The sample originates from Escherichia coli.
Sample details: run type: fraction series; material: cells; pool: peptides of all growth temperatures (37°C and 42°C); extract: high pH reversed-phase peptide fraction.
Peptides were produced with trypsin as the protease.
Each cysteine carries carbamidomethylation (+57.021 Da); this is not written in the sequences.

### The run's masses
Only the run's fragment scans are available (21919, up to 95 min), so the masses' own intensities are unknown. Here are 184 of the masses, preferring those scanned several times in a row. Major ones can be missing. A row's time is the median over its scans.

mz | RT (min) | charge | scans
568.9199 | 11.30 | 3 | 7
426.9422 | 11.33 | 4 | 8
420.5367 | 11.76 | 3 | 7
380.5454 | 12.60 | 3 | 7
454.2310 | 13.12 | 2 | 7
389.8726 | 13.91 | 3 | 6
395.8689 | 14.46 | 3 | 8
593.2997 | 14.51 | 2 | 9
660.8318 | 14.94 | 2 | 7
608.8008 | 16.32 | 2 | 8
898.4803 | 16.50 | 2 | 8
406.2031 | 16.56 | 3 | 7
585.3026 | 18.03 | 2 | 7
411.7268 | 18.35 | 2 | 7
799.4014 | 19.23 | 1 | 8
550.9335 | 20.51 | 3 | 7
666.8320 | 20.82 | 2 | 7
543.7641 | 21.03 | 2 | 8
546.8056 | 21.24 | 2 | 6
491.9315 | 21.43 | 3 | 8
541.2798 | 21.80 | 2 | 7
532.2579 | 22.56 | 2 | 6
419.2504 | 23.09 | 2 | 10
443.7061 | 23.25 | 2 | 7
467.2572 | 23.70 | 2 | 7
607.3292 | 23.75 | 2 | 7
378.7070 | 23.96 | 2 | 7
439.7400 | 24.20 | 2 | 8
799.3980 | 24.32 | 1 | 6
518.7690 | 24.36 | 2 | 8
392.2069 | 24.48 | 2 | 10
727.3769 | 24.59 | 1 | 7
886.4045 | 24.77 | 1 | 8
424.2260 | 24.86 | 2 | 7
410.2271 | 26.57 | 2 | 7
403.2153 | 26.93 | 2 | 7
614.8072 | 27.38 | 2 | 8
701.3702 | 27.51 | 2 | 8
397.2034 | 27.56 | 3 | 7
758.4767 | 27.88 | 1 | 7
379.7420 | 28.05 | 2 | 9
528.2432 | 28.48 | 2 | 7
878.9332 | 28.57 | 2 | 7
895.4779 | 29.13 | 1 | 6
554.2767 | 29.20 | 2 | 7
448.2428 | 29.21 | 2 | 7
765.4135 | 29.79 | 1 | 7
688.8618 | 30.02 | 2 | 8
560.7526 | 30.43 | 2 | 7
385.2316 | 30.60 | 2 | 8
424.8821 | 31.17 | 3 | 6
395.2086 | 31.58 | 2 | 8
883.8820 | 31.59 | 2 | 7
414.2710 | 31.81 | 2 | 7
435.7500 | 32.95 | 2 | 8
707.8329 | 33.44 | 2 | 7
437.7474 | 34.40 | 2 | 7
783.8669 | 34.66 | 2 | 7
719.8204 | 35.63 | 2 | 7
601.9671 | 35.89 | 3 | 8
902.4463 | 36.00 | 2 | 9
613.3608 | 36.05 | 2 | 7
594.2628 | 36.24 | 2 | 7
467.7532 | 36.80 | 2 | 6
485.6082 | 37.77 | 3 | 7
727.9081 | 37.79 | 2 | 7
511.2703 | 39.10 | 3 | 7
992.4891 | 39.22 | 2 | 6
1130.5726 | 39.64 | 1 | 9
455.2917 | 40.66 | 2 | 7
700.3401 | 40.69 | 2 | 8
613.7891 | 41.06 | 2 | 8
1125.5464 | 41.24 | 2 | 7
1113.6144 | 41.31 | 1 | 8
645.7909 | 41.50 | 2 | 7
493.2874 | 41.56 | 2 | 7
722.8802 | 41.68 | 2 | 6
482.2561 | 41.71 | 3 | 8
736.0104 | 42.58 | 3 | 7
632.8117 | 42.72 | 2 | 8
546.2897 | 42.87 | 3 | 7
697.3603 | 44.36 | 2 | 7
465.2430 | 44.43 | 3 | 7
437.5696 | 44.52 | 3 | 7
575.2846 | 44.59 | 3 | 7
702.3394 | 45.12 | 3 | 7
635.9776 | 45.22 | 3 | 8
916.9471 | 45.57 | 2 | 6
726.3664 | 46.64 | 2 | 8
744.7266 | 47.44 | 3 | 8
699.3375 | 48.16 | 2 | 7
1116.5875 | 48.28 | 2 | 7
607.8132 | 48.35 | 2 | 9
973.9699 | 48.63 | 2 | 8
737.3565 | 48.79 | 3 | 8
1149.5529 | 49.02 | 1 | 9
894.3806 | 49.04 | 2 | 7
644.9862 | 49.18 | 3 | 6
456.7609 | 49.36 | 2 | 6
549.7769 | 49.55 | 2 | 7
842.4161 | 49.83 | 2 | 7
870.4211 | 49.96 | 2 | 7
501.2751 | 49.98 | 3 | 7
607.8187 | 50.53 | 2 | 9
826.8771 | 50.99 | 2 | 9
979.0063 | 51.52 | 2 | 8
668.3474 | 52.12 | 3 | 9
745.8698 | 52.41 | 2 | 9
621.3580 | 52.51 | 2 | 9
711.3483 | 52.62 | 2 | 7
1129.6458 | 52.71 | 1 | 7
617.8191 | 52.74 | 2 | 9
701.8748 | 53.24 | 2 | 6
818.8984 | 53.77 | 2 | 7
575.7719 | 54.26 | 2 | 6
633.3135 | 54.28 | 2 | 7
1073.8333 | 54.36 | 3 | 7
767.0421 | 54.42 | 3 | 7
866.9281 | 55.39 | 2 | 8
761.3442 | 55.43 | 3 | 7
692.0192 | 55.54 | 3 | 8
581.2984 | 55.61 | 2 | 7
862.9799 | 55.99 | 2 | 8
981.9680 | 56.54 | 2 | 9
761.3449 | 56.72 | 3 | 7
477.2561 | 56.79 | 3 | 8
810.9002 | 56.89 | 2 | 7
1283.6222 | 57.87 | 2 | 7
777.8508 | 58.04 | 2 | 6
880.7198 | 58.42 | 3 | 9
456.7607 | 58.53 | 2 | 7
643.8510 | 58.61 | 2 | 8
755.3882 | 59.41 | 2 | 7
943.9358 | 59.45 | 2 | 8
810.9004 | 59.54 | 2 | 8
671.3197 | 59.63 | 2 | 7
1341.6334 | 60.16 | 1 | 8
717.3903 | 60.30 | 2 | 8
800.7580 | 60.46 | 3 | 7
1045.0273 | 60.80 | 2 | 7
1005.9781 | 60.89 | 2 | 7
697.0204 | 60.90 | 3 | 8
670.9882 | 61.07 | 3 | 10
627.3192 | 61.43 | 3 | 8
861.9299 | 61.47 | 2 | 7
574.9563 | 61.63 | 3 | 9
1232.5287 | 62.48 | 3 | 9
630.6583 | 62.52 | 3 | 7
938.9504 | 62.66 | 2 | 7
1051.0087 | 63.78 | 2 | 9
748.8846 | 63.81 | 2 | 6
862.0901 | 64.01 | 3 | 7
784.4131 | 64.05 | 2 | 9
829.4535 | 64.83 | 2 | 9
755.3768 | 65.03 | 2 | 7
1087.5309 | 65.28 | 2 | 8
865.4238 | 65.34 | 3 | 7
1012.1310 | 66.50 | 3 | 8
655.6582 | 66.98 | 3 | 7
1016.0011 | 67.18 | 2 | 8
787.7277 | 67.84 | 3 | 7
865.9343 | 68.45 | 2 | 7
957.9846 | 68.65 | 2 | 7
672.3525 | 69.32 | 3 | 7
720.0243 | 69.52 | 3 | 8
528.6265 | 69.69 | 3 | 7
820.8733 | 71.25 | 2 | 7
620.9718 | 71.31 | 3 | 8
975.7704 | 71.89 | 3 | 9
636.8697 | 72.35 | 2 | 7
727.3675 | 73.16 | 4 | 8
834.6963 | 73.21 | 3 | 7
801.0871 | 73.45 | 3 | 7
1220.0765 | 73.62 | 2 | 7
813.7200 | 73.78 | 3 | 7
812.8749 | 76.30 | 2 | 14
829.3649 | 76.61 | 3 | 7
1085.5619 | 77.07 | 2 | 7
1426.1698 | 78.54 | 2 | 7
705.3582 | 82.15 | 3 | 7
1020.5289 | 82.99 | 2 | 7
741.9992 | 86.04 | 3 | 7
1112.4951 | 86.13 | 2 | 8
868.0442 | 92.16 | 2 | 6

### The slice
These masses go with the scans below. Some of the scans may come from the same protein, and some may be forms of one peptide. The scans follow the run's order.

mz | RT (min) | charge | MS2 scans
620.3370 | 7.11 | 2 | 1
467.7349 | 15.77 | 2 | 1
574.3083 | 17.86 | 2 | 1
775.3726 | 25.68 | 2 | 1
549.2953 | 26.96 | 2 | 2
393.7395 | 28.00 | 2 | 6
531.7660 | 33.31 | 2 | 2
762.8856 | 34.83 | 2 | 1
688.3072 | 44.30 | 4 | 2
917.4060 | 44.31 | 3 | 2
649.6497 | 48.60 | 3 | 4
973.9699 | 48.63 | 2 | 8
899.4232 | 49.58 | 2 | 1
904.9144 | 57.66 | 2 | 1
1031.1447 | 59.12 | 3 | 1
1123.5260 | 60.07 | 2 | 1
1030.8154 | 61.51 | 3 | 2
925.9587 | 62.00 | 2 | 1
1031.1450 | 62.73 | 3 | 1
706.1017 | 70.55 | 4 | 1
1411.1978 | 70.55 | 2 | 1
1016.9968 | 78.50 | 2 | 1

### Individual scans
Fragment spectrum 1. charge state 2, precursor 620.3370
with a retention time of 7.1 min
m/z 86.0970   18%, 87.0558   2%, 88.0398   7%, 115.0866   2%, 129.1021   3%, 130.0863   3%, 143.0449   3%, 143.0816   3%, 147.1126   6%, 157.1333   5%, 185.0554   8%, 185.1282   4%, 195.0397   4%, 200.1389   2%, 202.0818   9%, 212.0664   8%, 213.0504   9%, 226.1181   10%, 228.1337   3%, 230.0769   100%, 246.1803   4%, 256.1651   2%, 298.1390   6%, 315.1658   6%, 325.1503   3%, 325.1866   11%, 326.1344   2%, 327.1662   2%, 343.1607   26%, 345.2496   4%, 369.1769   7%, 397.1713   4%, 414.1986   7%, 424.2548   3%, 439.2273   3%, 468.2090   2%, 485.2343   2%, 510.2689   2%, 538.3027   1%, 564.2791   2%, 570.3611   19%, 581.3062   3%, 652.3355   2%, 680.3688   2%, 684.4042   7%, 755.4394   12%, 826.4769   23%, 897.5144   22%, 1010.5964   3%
Peptide call: DNLAAANPQVVK (0.99)
From: Uncharacterized sulfatase YdeN (ydeN, P77318)
Fragment ions: {"imm. L/I": 86.10, "imm. N": 87.06, "a1+": 88.04, "internal AA-CO": 115.09, "y1-H2O+": 129.10, "y1-NH3+": 130.09, "internal AA": 143.08, "y1+": 147.11, "internal LA-CO": 157.13, "internal LA": 185.13, "internal NL-CO": 200.14, "a2+": 202.08, "b2-H2O+": 212.07, "b2-NH3+": 213.05, "internal PQ": 226.12, "internal NL": 228.13, "b2+": 230.08, "y2+": 246.18, "internal LAA": 256.17, "a3+": 315.17, "b3-H2O+": 325.15, "internal PQV": 325.19, "b3-NH3+": 326.13, "b3+": 343.16, "y3+": 345.25, "b4-NH3+": 397.17, "b4+": 414.20, "internal PQVV": 424.25, "internal NPQV": 439.23, "b5-NH3+": 468.21, "b5+": 485.23, "y5+": 570.36, "y6+": 684.40, "y7+": 755.44, "y8+": 826.48, "y9+": 897.51, "y10+": 1010.60}

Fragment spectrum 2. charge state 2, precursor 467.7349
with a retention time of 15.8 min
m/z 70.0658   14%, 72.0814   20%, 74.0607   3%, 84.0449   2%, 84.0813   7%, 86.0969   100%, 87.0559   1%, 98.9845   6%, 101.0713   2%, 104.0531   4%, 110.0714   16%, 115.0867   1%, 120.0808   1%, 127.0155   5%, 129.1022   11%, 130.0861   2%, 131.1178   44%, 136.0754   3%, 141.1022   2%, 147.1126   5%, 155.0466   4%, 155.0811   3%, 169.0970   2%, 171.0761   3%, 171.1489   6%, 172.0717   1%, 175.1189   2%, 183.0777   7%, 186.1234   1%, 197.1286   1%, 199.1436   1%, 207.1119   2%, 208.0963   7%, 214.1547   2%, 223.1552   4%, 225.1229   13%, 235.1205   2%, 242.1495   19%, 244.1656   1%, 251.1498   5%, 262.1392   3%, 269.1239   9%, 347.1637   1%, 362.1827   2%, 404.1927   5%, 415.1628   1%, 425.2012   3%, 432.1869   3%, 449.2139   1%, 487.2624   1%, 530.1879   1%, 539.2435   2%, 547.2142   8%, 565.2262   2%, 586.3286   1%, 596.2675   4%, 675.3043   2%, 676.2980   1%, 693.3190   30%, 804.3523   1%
Peptide call: LQPGNYDK (0.99)
From: Uncharacterized sulfatase YdeN (ydeN, P77318)
Fragment ions: {"imm. P": 70.07, "imm. Q-NH3": 84.04, "imm. K-NH3": 84.08, "imm. L/I": 86.10, "imm. N": 87.06, "imm. Q": 101.07, "y1-H2O+": 129.10, "y1-NH3+": 130.09, "imm. Y": 136.08, "y1+": 147.11, "internal PG": 155.08, "internal GN": 172.07, "a2+": 214.15, "b2-NH3+": 225.12, "b2+": 242.15, "y2+": 262.14, "internal PGN": 269.12, "y6++": 347.16, "y3+": 425.20, "internal PGNY": 432.19, "y4+": 539.24, "internal PGNYD": 547.21, "y5+": 596.27, "y6-H2O+": 675.30, "y6-NH3+": 676.30, "y6+": 693.32, "y7-NH3+": 804.35}

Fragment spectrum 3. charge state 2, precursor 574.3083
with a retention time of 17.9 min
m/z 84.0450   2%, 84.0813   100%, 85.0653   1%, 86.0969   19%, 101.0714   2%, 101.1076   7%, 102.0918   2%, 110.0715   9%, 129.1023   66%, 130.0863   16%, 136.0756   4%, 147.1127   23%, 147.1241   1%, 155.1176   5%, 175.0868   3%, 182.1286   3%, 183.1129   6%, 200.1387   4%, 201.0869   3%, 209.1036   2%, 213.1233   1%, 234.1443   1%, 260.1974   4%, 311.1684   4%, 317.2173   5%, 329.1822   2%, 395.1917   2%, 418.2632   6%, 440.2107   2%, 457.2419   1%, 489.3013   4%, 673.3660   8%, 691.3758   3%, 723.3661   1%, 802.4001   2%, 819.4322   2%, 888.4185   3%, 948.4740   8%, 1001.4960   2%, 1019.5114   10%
Peptide call: KEQADMGKLK (0.50); or KEAQDMGKLK (0.40)
From: Uncharacterized protein YibL (yibL, P0ADL0), if the peptide is right
Fragment ions, taking the likeliest candidate: {"imm. E-H2O": 84.05, "imm. K-NH3": 84.08, "imm. L/I": 86.10, "imm. Q": 101.07, "a1+": 101.11, "y1-H2O+": 129.10, "y1-NH3+": 130.09, "y1+": 147.11, "y2+": 260.20, "b4-NH3+": 440.21, "b4+": 457.24, "y6-H2O+": 673.37, "y6+": 691.38, "b8+": 888.42, "b9+": 1001.50, "y9+": 1019.51}

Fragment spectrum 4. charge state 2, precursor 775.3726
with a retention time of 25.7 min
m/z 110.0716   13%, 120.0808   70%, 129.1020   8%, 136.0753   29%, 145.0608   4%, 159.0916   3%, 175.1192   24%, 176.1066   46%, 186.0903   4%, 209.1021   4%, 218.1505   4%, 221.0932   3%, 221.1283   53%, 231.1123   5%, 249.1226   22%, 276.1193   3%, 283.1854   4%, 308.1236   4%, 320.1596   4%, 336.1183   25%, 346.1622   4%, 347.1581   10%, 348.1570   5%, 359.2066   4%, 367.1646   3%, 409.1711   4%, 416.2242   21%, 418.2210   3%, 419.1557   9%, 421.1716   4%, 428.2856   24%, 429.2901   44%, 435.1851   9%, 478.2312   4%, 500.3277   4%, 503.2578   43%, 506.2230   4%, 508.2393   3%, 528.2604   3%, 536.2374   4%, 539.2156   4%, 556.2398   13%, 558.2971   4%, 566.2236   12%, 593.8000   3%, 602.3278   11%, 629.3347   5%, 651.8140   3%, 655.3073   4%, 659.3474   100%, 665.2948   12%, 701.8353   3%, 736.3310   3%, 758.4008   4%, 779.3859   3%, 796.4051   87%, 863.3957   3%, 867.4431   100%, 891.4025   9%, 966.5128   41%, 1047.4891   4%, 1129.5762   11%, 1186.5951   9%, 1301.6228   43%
Peptide call: FTN(deam)GYVAHGVSGPSR (0.99)
From: Uncharacterized sulfatase YdeN (ydeN, P77318)
Fragment ions: {"imm. H": 110.07, "imm. F": 120.08, "imm. Y": 136.08, "internal SG": 145.06, "y1+": 175.12, "internal AH": 209.10, "internal GY": 221.09, "a2+": 221.13, "b2-H2O+": 231.11, "b2+": 249.12, "internal GYV": 320.16, "internal N(deam)GY": 336.12, "y3+": 359.21, "y4+": 416.22, "b4+": 421.17, "internal N(deam)GYV": 435.19, "y5+": 503.26, "b5-H2O+": 566.22, "y12++": 593.80, "y6+": 602.33, "y7+": 659.35, "b6-H2O+": 665.29, "y14++": 701.84, "b7-H2O+": 736.33, "y8-NH3+": 779.39, "y8+": 796.41, "y9+": 867.44, "b8+": 891.40, "y10+": 966.51, "b10+": 1047.49, "y11+": 1129.58, "y12+": 1186.60, "y13+": 1301.62}

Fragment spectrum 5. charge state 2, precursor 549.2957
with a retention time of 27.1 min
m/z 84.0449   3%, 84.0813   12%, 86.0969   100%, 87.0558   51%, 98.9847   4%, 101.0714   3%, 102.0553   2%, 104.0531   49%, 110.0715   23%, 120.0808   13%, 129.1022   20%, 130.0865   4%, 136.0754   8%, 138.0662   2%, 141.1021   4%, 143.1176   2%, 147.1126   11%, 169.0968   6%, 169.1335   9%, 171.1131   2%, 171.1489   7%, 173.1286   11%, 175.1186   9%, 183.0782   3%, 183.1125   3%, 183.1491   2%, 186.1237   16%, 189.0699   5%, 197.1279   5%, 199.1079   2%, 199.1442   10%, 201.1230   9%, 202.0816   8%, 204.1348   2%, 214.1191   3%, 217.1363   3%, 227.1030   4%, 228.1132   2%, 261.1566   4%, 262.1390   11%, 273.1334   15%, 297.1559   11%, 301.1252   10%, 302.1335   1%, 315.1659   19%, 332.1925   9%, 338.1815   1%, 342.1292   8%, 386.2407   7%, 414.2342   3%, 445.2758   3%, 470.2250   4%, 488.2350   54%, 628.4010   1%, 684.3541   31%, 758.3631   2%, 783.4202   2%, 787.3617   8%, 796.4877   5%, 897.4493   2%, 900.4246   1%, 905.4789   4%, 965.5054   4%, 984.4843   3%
Peptide call: ISNVPVPEDK (0.99)
From: Uncharacterized sulfatase YdeN (ydeN, P77318)
Fragment ions: {"imm. E-H2O": 84.04, "imm. K-NH3": 84.08, "imm. L/I": 86.10, "imm. N": 87.06, "imm. E": 102.06, "y1-H2O+": 129.10, "y1-NH3+": 130.09, "y1+": 147.11, "internal VP-CO": 169.13, "a2+": 173.13, "b2-H2O+": 183.11, "internal NV-CO": 186.12, "internal VP": 197.13, "internal PE-CO": 199.11, "b2+": 201.12, "internal SN": 202.08, "internal NV": 214.12, "internal PE": 227.10, "y2+": 262.14, "b3-H2O+": 297.16, "b3+": 315.17, "internal PED": 342.13, "a4+": 386.24, "b4+": 414.23, "y4-H2O+": 470.23, "y4+": 488.24, "y6+": 684.35, "y7+": 783.42}

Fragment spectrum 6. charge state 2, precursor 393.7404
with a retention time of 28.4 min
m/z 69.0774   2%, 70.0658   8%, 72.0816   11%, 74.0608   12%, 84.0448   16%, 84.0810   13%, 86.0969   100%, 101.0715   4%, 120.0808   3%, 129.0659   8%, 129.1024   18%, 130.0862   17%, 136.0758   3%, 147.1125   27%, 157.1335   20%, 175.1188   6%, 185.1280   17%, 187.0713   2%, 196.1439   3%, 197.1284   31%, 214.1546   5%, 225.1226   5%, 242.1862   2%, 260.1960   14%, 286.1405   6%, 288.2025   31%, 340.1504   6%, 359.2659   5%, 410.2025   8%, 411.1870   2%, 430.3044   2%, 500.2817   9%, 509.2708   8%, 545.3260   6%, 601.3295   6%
Peptide call: QIDAVLK (0.99)
From: Triosephosphate isomerase (tpiA, P0A860)
Fragment ions: {"imm. V": 72.08, "imm. Q-NH3": 84.04, "imm. K-NH3": 84.08, "imm. L/I": 86.10, "a1+": 101.07, "y1-H2O+": 129.10, "y1-NH3+": 130.09, "y1+": 147.11, "internal DA": 187.07, "a2+": 214.15, "b2-NH3+": 225.12, "y2-H2O+": 242.19, "y2+": 260.20, "internal DAV": 286.14, "b3-NH3+": 340.15, "y3+": 359.27, "b4-H2O+": 410.20, "b4-NH3+": 411.19, "y4+": 430.30, "b5-H2O+": 509.27, "y5+": 545.33}

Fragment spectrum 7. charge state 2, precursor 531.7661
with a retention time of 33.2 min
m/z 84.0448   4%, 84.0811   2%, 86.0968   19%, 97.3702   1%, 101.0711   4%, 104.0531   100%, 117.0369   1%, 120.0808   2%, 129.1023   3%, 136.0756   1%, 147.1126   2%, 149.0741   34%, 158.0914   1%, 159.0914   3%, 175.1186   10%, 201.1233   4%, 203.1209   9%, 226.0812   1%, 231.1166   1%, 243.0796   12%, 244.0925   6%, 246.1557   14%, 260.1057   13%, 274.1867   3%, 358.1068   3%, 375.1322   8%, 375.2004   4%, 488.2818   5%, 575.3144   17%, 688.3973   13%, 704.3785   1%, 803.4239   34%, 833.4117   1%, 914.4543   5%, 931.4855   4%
Peptide call: MQDLSLEAR (0.99)
From: Protein SlyX (slyX, P0A8R6)
Fragment ions: {"imm. E-H2O": 84.04, "imm. L/I": 86.10, "imm. Q": 101.07, "imm. M": 104.05, "y1-NH3+": 158.09, "y1+": 175.12, "internal LS": 201.12, "b2-NH3+": 243.08, "internal QD": 244.09, "y2+": 246.16, "b2+": 260.11, "b3-NH3+": 358.11, "b3+": 375.13, "y3+": 375.20, "y4+": 488.28, "y5+": 575.31, "y6+": 688.40, "y7+": 803.42, "y8-NH3+": 914.45, "y8+": 931.49}

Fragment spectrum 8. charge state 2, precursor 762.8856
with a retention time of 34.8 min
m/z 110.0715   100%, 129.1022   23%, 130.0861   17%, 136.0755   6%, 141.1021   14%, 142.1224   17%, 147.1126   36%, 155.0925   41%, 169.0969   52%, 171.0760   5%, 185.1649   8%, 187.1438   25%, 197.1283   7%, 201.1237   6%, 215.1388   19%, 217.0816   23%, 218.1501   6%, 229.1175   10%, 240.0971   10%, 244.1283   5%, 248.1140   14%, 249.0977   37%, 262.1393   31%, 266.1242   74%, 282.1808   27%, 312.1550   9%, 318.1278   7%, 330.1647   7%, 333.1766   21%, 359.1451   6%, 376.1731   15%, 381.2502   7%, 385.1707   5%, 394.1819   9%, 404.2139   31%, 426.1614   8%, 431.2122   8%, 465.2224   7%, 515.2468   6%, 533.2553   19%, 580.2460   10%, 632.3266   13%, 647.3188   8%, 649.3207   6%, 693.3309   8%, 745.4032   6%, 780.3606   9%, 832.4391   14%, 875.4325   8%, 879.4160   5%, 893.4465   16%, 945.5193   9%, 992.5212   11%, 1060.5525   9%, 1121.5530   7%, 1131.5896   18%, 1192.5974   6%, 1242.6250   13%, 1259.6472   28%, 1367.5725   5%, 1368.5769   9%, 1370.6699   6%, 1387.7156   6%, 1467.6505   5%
Peptide call: HQQADLSLVEAADK (0.99)
From: Uncharacterized protein YibL (yibL, P0ADL0)
Fragment ions: {"imm. H": 110.07, "y1-H2O+": 129.10, "y1-NH3+": 130.09, "y1+": 147.11, "internal LS": 201.12, "internal DL": 229.12, "y2-H2O+": 244.13, "b2-H2O+": 248.11, "b2-NH3+": 249.10, "y2+": 262.14, "b2+": 266.12, "y3+": 333.18, "b3-H2O+": 376.17, "b3+": 394.18, "y4+": 404.21, "b4+": 465.22, "y5-H2O+": 515.25, "y5+": 533.26, "b5+": 580.25, "y6+": 632.33, "b6+": 693.33, "y7+": 745.40, "b7+": 780.36, "y8+": 832.44, "b8-H2O+": 875.43, "b8+": 893.45, "y9+": 945.52, "b9+": 992.52, "y10+": 1060.55, "b10+": 1121.55, "y11+": 1131.59, "b11+": 1192.60, "y12-NH3+": 1242.63, "y12+": 1259.65, "y13-NH3+": 1370.67, "y13+": 1387.72}

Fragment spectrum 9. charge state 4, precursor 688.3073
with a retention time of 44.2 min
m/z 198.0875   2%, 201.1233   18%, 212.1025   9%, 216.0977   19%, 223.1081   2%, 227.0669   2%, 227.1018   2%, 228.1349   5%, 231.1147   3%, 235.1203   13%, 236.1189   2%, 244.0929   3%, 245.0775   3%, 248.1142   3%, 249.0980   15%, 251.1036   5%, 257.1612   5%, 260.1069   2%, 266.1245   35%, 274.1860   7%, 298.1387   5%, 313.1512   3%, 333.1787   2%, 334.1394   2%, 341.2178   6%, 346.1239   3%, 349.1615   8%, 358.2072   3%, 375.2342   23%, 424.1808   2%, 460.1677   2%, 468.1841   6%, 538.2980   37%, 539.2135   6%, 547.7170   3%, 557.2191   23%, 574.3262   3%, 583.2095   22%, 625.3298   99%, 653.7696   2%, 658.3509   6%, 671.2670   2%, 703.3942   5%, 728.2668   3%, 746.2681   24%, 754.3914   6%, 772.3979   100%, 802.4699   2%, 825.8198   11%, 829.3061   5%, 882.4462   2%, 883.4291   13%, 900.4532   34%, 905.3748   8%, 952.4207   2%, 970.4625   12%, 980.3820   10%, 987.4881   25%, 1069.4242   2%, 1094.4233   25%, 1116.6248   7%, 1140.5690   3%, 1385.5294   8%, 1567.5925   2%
Peptide call: HQSDDYPHNPNTEDLSQFSYTVR (0.99)
From: Uncharacterized sulfatase YdeN (ydeN, P77318)
Fragment ions: {"internal QS-H2O": 198.09, "internal LS": 201.12, "internal NP": 212.10, "internal QS": 216.10, "internal SY-CO": 223.11, "internal ED-H2O": 227.07, "internal PH": 235.12, "internal ED": 245.08, "b2-H2O+": 248.11, "b2-NH3+": 249.10, "internal SY": 251.10, "y2-NH3+": 257.16, "b2+": 266.12, "y2+": 274.19, "internal PNT": 313.15, "internal TED": 346.12, "internal PHN": 349.16, "y3-NH3+": 358.21, "y3+": 375.23, "internal NTED": 460.17, "b4+": 468.18, "y4+": 538.30, "b9++": 547.72, "internal PNTED": 557.22, "b5+": 583.21, "y5+": 625.33, "b6-H2O+": 728.27, "b6+": 746.27, "y6-H2O+": 754.39, "y6+": 772.40, "b14++": 825.82, "y7-H2O+": 882.45, "y7-NH3+": 883.43, "y7+": 900.45, "y8-NH3+": 970.46, "b8+": 980.38, "y8+": 987.49, "b9+": 1094.42}

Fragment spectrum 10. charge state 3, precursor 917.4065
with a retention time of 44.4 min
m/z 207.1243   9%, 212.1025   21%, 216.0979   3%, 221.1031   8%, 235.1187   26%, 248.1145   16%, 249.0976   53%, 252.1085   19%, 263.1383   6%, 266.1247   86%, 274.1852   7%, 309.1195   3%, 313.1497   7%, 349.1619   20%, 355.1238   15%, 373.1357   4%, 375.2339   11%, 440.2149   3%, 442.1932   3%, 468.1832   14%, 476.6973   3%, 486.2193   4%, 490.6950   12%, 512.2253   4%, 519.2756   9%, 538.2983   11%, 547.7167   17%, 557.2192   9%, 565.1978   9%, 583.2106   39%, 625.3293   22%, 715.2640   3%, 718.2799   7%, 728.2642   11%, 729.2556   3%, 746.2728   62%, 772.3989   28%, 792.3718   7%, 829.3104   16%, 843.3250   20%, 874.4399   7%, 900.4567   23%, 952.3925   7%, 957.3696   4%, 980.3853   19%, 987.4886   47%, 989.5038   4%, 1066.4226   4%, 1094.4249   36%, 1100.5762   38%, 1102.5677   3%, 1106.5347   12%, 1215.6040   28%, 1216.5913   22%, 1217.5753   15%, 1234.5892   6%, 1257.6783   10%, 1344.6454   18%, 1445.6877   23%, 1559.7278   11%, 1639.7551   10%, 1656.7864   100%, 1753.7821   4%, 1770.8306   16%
The same neutral mass as scan 9, in a different charge state and at about the same time. The peaks in common include that scan's b9++, y2+, y3+, y4+, y5+, y6+, y7+ and y8+.
Peptide call: HQSDDYPHNPNTEDLSQFSYTVR (0.99)
From: Uncharacterized sulfatase YdeN (ydeN, P77318)
Fragment ions: {"internal PH-CO": 207.12, "internal NP": 212.10, "internal QS": 216.10, "internal PH": 235.12, "b2-H2O+": 248.11, "b2-NH3+": 249.10, "internal HN": 252.11, "b2+": 266.12, "y2+": 274.19, "internal PNT": 313.15, "internal PHN": 349.16, "y3+": 375.23, "internal PNTE": 442.19, "b4+": 468.18, "b8++": 490.70, "internal YPHN": 512.23, "y4+": 538.30, "b9++": 547.72, "internal PNTED": 557.22, "b5-H2O+": 565.20, "b5+": 583.21, "y5+": 625.33, "a6+": 718.28, "b6-H2O+": 728.26, "b6+": 746.27, "y6+": 772.40, "b7+": 843.33, "y7+": 900.46, "a8+": 952.39, "b8+": 980.39, "y8+": 987.49, "b9+": 1094.42, "y9+": 1100.58, "y10+": 1215.60, "y11+": 1344.65, "y12+": 1445.69, "y13+": 1559.73, "y14-NH3+": 1639.76, "y14+": 1656.79, "y15+": 1770.83}

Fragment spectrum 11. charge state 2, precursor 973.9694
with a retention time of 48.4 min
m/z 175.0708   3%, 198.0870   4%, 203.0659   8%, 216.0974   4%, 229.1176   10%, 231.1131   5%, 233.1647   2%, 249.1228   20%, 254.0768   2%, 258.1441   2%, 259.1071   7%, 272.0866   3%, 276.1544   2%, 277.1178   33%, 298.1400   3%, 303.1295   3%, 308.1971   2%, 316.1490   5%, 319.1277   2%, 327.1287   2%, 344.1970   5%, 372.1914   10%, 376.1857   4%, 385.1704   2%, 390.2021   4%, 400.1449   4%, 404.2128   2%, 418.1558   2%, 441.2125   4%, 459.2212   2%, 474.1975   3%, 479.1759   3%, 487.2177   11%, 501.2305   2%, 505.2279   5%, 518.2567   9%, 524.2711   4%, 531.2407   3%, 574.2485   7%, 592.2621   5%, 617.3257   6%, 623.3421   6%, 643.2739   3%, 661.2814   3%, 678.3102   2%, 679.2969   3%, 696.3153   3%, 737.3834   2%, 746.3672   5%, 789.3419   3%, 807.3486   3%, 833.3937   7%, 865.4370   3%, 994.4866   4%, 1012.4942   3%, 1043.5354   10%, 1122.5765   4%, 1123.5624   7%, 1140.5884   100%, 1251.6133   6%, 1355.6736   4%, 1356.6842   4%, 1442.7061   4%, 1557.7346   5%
Peptide call: EFIDSSQPPLSEVNQEK (0.99)
From: Uncharacterized sulfatase YdeN (ydeN, P77318)
Fragment ions: {"internal SS": 175.07, "internal SQ-H2O": 198.09, "internal DS": 203.07, "internal SQ": 216.10, "internal ID": 229.12, "a2+": 249.12, "y2-H2O+": 258.14, "b2-H2O+": 259.11, "y2+": 276.15, "b2+": 277.12, "internal IDS-H2O": 298.14, "internal SSQ": 303.13, "internal PPL": 308.20, "internal IDS": 316.15, "b3-H2O+": 372.19, "internal FID": 376.19, "b3+": 390.20, "y3+": 404.21, "internal DSSQ": 418.16, "b4-H2O+": 487.22, "y4-NH3+": 501.23, "b4+": 505.23, "y4+": 518.26, "internal PPLSE": 524.27, "b5-H2O+": 574.25, "b5+": 592.26, "y5+": 617.33, "internal PPLSEV": 623.34, "b6-H2O+": 661.28, "b6+": 679.30, "y6+": 746.37, "b7-H2O+": 789.34, "b7+": 807.35, "y7+": 833.39, "y9+": 1043.54, "y10-H2O+": 1122.58, "y10-NH3+": 1123.56, "y10+": 1140.59, "y11-NH3+": 1251.61, "y12+": 1355.67, "y12+ 13C": 1356.68, "y13+": 1442.71, "y14+": 1557.73}

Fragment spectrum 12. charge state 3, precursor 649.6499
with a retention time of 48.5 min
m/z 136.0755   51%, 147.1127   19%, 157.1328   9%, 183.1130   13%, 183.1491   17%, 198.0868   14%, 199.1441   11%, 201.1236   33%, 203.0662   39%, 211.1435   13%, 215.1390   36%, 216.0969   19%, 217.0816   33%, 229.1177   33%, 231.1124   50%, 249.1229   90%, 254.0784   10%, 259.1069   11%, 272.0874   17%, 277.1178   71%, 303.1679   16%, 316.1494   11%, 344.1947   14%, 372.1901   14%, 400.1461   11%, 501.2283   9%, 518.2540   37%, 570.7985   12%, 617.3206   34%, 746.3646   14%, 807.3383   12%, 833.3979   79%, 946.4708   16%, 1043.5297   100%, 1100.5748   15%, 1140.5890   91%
Same neutral mass as scan 11, in a different charge state and at about the same time. The peaks in common include scan 11's b2+, b7+, y4+, y5+, y6+, y7+, y9+ and y10+.
Peptide call: EFIDSSQPPLSEVNQEK (0.99)
From: Uncharacterized sulfatase YdeN (ydeN, P77318)
Fragment ions: {"y1+": 147.11, "internal LS-H2O": 183.11, "internal PL-CO": 183.15, "internal SQ-H2O": 198.09, "internal LS": 201.12, "internal DS": 203.07, "internal PL": 211.14, "internal SQ": 216.10, "internal SE": 217.08, "internal ID": 229.12, "a2+": 249.12, "b2-H2O+": 259.11, "b2+": 277.12, "internal IDS": 316.15, "b3-H2O+": 372.19, "y4-NH3+": 501.23, "y4+": 518.25, "y10++": 570.80, "y5+": 617.32, "y6+": 746.36, "b7+": 807.34, "y7+": 833.40, "y8+": 946.47, "y9+": 1043.53, "y10+": 1140.59}

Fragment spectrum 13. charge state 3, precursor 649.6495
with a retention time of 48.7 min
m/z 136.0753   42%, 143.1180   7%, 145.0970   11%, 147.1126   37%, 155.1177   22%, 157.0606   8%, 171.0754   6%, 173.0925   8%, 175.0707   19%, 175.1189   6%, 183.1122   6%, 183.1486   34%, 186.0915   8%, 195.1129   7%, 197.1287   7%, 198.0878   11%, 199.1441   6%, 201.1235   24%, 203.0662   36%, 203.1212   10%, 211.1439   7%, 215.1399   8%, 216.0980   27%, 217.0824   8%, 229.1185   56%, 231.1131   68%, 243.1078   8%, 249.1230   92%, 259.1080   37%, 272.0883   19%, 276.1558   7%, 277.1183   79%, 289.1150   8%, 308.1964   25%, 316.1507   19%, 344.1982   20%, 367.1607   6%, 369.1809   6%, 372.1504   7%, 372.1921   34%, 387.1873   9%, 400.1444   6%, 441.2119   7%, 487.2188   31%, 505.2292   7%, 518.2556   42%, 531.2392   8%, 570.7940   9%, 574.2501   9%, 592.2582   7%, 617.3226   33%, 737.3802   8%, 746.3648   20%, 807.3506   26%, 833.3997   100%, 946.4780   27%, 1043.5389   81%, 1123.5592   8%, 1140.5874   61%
The same precursor as scan 12 and at about the same time. The peaks in common include that scan's y4+, y5+, y6+, y7+, y8+, y9+, y10+ and y10++.
Peptide call: EFIDSSQPPLSEVNQEK (0.99)
From: Uncharacterized sulfatase YdeN (ydeN, P77318)
Fragment ions: {"y1+": 147.11, "internal SS-H2O": 157.06, "internal SS": 175.07, "internal LS-H2O": 183.11, "internal PL-CO": 183.15, "internal PP": 195.11, "internal SQ-H2O": 198.09, "internal LS": 201.12, "internal DS": 203.07, "internal PL": 211.14, "internal SQ": 216.10, "internal SE": 217.08, "internal ID": 229.12, "internal NQ": 243.11, "a2+": 249.12, "b2-H2O+": 259.11, "y2+": 276.16, "b2+": 277.12, "internal PPL": 308.20, "internal IDS": 316.15, "internal NQE": 372.15, "b3-H2O+": 372.19, "y3-NH3+": 387.19, "b4-H2O+": 487.22, "b4+": 505.23, "y4+": 518.26, "y10++": 570.79, "b5-H2O+": 574.25, "b5+": 592.26, "y5+": 617.32, "y6+": 746.36, "b7+": 807.35, "y7+": 833.40, "y8+": 946.48, "y9+": 1043.54, "y10-NH3+": 1123.56, "y10+": 1140.59}

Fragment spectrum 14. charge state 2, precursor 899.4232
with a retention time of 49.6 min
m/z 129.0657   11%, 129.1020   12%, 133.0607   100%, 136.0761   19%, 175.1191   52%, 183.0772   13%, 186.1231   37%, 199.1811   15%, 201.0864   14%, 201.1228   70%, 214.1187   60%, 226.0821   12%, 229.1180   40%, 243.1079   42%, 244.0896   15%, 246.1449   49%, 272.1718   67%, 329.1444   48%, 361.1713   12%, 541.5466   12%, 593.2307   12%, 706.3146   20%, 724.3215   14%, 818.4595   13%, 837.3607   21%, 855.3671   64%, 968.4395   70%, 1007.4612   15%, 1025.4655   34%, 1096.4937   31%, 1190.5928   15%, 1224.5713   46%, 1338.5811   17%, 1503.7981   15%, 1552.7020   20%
Peptide call: EAEGSHIMLGAQNVDLN (0.99)
From: Triosephosphate isomerase (tpiA, P0A860)
Fragment ions: {"internal GA": 129.07, "y1+": 133.06, "b2-H2O+": 183.08, "internal NV-CO": 186.12, "b2+": 201.09, "internal NV": 214.12, "y2-NH3+": 229.12, "internal QN": 243.11, "y2+": 246.14, "internal NVD": 329.14, "y3+": 361.17, "b6-H2O+": 593.23, "b7-H2O+": 706.31, "b7+": 724.32, "b8-H2O+": 837.36, "b8+": 855.37, "b9+": 968.44, "b10-H2O+": 1007.46, "b10+": 1025.47, "b11+": 1096.49, "b12+": 1224.57, "b15+": 1552.70}

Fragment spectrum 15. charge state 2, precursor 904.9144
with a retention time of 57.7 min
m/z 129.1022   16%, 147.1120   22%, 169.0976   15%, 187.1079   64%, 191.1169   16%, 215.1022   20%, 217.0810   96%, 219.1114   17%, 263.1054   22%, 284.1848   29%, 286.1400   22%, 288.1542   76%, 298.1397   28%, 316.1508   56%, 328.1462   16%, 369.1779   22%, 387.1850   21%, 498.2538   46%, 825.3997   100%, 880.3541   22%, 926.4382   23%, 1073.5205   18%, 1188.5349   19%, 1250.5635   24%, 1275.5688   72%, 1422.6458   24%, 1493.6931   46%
Peptide call: TN(deam)VAFSDFTPTEYSTK (0.95)
From: Uncharacterized sulfatase YdeN (ydeN, P77318)
Fragment ions: {"y1-H2O+": 129.10, "y1+": 147.11, "internal N(deam)V-CO": 187.11, "internal AF-CO": 191.12, "internal N(deam)V": 215.10, "b2+": 217.08, "internal AF": 219.11, "internal N(deam)VA": 286.14, "a3+": 288.15, "b3-H2O+": 298.14, "b3+": 316.15, "internal PTE": 328.15, "b4-H2O+": 369.18, "b4+": 387.19, "y4+": 498.25, "y7+": 825.40, "y8+": 926.44, "y9+": 1073.52, "y10+": 1188.53, "y11+": 1275.57, "y12+": 1422.65, "y13+": 1493.69}

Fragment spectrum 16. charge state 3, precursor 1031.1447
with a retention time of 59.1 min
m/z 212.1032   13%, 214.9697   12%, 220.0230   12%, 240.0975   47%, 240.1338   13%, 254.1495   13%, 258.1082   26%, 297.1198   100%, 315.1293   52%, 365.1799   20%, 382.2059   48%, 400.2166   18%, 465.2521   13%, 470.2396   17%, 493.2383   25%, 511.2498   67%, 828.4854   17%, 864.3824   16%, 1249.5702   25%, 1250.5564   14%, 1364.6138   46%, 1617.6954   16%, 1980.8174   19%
Peptide call: EQGLTPVLCIGETEAEN(deam)EAGKTEEVCAR (0.40)
From: Triosephosphate isomerase (tpiA, P0A860), if the peptide is right
Fragment ions: {"b2-H2O+": 240.10, "b2+": 258.11, "b3-H2O+": 297.12, "b3+": 315.13, "internal QGLT": 400.22, "internal PVLC": 470.24, "b5-H2O+": 511.25, "y7+": 864.38, "y11+": 1249.57, "y12+": 1364.61, "y18+": 1980.82}

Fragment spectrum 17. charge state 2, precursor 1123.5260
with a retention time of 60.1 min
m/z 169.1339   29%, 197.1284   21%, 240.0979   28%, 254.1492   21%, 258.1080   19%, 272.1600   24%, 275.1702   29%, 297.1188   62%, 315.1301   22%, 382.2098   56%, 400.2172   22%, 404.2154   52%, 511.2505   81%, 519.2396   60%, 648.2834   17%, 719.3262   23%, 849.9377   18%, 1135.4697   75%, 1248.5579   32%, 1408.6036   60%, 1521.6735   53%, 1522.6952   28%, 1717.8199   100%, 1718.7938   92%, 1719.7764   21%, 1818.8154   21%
Peptide call: EQGLTPVLCIGETEAEN(deam)EAGK (0.99)
From: Triosephosphate isomerase (tpiA, P0A860)
Fragment ions: {"internal PV-CO": 169.13, "internal PV": 197.13, "b2-H2O+": 240.10, "internal GLT-H2O": 254.15, "b2+": 258.11, "internal GLT": 272.16, "y3+": 275.17, "b3-H2O+": 297.12, "b3+": 315.13, "internal QGLT": 400.22, "y4+": 404.22, "b5-H2O+": 511.25, "y5+": 519.24, "y6+": 648.28, "y7+": 719.33, "y11+": 1135.47, "y12+": 1248.56, "y13+": 1408.60, "y14+": 1521.67, "y16+": 1717.82, "y17+": 1818.82}

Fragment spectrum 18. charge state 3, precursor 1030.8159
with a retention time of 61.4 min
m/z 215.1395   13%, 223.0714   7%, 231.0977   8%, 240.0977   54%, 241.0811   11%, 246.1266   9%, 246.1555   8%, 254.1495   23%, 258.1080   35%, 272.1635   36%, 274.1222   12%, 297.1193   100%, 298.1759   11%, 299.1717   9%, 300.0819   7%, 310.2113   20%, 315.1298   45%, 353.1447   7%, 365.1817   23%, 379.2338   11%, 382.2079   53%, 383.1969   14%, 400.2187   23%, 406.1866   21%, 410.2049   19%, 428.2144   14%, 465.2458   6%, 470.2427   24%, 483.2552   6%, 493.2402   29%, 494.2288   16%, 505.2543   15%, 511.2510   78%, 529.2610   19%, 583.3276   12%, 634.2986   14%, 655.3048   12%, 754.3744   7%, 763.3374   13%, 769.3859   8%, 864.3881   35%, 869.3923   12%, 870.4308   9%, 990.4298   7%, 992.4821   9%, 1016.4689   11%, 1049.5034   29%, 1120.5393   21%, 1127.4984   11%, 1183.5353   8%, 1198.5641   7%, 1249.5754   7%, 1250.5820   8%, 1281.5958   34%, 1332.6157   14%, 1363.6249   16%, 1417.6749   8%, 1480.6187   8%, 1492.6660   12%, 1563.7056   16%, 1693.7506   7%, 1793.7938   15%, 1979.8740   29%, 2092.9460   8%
Compared with scan 17, the neutral mass is about 844.39 Da heavier. The peaks in common include that scan's b2+ and b3+. Moved by the same mass: that scan's y5+ to 1363.62 (y12+ here), y6+ to 1492.67 (y13+ here), y7+ to 1563.71 (y14+ here), y11+ to 1979.87 (y18+ here), y12+ to 2092.95 (y19+ here).
Peptide call: EQGLTPVLCIGETEAENEAGKTEEVCAR (0.99)
From: Triosephosphate isomerase (tpiA, P0A860)
Fragment ions: {"internal LT": 215.14, "internal ET": 231.10, "b2-H2O+": 240.10, "b2-NH3+": 241.08, "internal LC-CO": 246.13, "y2+": 246.16, "b2+": 258.11, "internal LC": 274.12, "b3-H2O+": 297.12, "internal TPV": 298.18, "internal QGL": 299.17, "internal PVL": 310.21, "b3+": 315.13, "a4+": 400.22, "y3+": 406.19, "b4-H2O+": 410.20, "b4+": 428.21, "internal PVLC": 470.24, "y4+": 505.25, "b5-H2O+": 511.25, "b5+": 529.26, "internal PVLCI": 583.33, "y5+": 634.30, "y6+": 763.34, "y7+": 864.39, "y18++": 990.43, "y8+": 992.48, "y9+": 1049.50, "y10+": 1120.54, "y21++": 1183.54, "y11+": 1249.58, "y11+ 13C": 1250.58, "y23++": 1281.60, "y12+": 1363.62, "y13+": 1492.67, "y14+": 1563.71, "y16+": 1793.79, "y18+": 1979.87, "y19+": 2092.95}

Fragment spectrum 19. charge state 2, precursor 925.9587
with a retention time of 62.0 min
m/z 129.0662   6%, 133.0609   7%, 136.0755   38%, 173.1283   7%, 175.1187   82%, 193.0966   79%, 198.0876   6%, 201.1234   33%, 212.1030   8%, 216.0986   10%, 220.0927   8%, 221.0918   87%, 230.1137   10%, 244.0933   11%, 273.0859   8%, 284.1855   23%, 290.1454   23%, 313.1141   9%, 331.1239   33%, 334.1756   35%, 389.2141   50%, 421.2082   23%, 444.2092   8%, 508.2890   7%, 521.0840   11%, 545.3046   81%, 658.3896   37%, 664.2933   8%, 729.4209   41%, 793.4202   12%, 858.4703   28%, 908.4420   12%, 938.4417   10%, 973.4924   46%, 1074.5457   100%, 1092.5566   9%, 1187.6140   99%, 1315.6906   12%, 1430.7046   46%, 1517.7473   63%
Peptide call: GYISDQLTDEAIGVVDR (0.99)
From: Uncharacterized sulfatase YdeN (ydeN, P77318)
Fragment ions: {"imm. Y": 136.08, "internal IS-CO": 173.13, "y1+": 175.12, "a2+": 193.10, "internal IS": 201.12, "internal DQ-CO": 216.10, "b2+": 221.09, "internal DQ": 244.09, "y2+": 290.15, "internal SDQ-H2O": 313.11, "internal SDQ": 331.12, "b3+": 334.18, "y3+": 389.21, "b4+": 421.21, "internal ISDQ": 444.21, "y5+": 545.30, "y6+": 658.39, "b6+": 664.29, "y7+": 729.42, "y8+": 858.47, "y9+": 973.49, "y10+": 1074.55, "y11+": 1187.61, "y12+": 1315.69, "y13+": 1430.70, "y14+": 1517.75}

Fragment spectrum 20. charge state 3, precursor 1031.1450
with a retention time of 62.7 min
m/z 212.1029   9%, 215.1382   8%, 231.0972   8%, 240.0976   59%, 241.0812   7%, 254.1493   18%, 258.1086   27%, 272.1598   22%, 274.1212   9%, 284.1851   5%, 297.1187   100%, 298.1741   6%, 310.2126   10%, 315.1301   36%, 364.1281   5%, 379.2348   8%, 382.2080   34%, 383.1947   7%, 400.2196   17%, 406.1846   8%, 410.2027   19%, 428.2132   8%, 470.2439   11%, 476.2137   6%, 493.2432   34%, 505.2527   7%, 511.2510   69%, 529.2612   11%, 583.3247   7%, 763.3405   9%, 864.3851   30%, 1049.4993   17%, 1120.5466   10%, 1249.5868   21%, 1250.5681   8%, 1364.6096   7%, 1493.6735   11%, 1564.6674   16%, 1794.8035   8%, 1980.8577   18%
Relative to scan 18, the neutral mass is about 0.99 Da heavier. Recurring here: that scan's b5+, y3+, y4+, y6+, y7+, y9+, y10+ and y11+. Moved by the same mass: scan 18's y12+ to 1364.61, y13+ to 1493.67, y14+ to 1564.67, y16+ to 1794.80, y18+ to 1980.86.
Peptide call: EQGLTPVLCIGETEAEN(deam)EAGKTEEVCAR (0.98)
From: Triosephosphate isomerase (tpiA, P0A860)
Fragment ions: {"internal LT": 215.14, "internal ET": 231.10, "b2-H2O+": 240.10, "b2-NH3+": 241.08, "internal GLT-H2O": 254.15, "b2+": 258.11, "internal GLT": 272.16, "internal LC": 274.12, "b3-H2O+": 297.12, "internal TPV": 298.17, "internal PVL": 310.21, "b3+": 315.13, "a4+": 400.22, "y3+": 406.18, "b4-H2O+": 410.20, "b4+": 428.21, "internal PVLC": 470.24, "y4+": 505.25, "b5-H2O+": 511.25, "b5+": 529.26, "internal PVLCI": 583.32, "y6+": 763.34, "y7+": 864.39, "y9+": 1049.50, "y10+": 1120.55, "y11+": 1249.59, "y12+": 1364.61, "y13+": 1493.67, "y14+": 1564.67, "y16+": 1794.80, "y18+": 1980.86}

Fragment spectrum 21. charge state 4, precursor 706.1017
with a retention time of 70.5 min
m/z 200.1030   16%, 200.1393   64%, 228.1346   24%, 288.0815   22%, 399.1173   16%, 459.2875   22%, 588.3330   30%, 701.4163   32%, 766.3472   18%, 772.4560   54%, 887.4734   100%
Peptide call: QVIDDAAAHLSEVAQGDDVDAIEQAIK (0.60)
From: Chaperone protein HscA (hscA, P0A6Z2), if the peptide is right
Fragment ions: {"internal AQ": 200.10, "a2+": 200.14, "b2+": 228.13, "internal GDD": 288.08, "y4+": 459.29, "y5+": 588.33, "y6+": 701.42, "y7+": 772.46, "y8+": 887.47}

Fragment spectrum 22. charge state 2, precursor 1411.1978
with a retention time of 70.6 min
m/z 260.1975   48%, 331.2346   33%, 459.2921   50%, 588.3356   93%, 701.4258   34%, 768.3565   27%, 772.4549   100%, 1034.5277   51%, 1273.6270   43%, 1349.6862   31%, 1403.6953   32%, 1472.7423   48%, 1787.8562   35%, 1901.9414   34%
Peptide call: QVIDDAAAHLSEVAQGDDVDAIEQAIK (0.90)
From: Chaperone protein HscA (hscA, P0A6Z2)
Fragment ions: {"y2+": 260.20, "y3+": 331.23, "y4+": 459.29, "y5+": 588.34, "y6+": 701.43, "y7+": 772.45, "b10+": 1034.53, "y12+": 1273.63, "b13+": 1349.69, "b14-NH3+": 1403.70, "y14+": 1472.74, "y17+": 1787.86}

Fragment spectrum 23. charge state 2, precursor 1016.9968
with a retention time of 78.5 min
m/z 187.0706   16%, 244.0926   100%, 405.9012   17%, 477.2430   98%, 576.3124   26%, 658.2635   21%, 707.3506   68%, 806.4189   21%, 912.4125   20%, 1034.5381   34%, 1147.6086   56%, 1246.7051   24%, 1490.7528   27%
Peptide call: DAGVEADEVLEVVMVGGSTR (0.99)
From: Chaperone protein HscA (hscA, P0A6Z2)
Fragment ions: {"b2+": 187.07, "b3+": 244.09, "y5+": 477.24, "y6+": 576.31, "b7+": 658.26, "y7+": 707.35, "y8+": 806.42, "y10+": 1034.54, "y11+": 1147.61, "y12+": 1246.71, "y14+": 1490.75}

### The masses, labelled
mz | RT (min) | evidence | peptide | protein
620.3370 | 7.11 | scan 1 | DNLAAANPQVVK | ydeN
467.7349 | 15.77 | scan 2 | LQPGNYDK | ydeN
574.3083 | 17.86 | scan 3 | KEQADMGKLK (only a guess) | yibL, if the peptide is right
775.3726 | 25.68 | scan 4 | FTN(deam)GYVAHGVSGPSR | ydeN
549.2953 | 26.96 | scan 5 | ISNVPVPEDK | ydeN
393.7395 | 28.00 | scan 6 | QIDAVLK | tpiA
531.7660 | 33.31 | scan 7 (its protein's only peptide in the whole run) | MQDLSLEAR | slyX (rests on one peptide)
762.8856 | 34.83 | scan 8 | HQQADLSLVEAADK | yibL
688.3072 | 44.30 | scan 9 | HQSDDYPHNPNTEDLSQFSYTVR | ydeN
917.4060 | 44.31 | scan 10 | HQSDDYPHNPNTEDLSQFSYTVR | ydeN
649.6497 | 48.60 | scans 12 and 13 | EFIDSSQPPLSEVNQEK | ydeN
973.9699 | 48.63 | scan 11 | EFIDSSQPPLSEVNQEK | ydeN
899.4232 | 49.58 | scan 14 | EAEGSHIMLGAQNVDLN | tpiA
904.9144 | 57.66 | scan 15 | TN(deam)VAFSDFTPTEYSTK | ydeN
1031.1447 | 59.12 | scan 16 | EQGLTPVLCIGETEAEN(deam)EAGKTEEVCAR (only a guess) | tpiA, if the peptide is right
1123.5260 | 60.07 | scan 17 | EQGLTPVLCIGETEAEN(deam)EAGK | tpiA
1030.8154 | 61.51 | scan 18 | EQGLTPVLCIGETEAENEAGKTEEVCAR | tpiA
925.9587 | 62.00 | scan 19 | GYISDQLTDEAIGVVDR | ydeN
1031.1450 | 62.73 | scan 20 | EQGLTPVLCIGETEAEN(deam)EAGKTEEVCAR | tpiA
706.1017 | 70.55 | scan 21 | QVIDDAAAHLSEVAQGDDVDAIEQAIK (uncertain) | hscA, if the peptide is right
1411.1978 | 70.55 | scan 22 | QVIDDAAAHLSEVAQGDDVDAIEQAIK | hscA
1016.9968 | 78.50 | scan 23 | DAGVEADEVLEVVMVGGSTR | hscA

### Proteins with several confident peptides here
- Scans 1, 2, 4, 5, 9, 10, 11, 12, 13, 15 and 19: 8 peptides of Uncharacterized sulfatase YdeN (ydeN, P77318). These scans cover residues 40-55, 122-136, 189-198, 252-268, 384-391, 464-486, 513-524 and 532-548 of its 560 residues.
- Scans 6, 14, 17, 18 and 20: 4 peptides of Triosephosphate isomerase (tpiA, P0A860). These scans cover residues 53-69 and 118-152 of its 255 residues. Scan 16 may belong here too.
- Scans 22 and 23: 2 peptides of Chaperone protein HscA (hscA, P0A6Z2). These scans cover residues 321-340 and 560-586 of its 616 residues. Scan 21 may belong here too.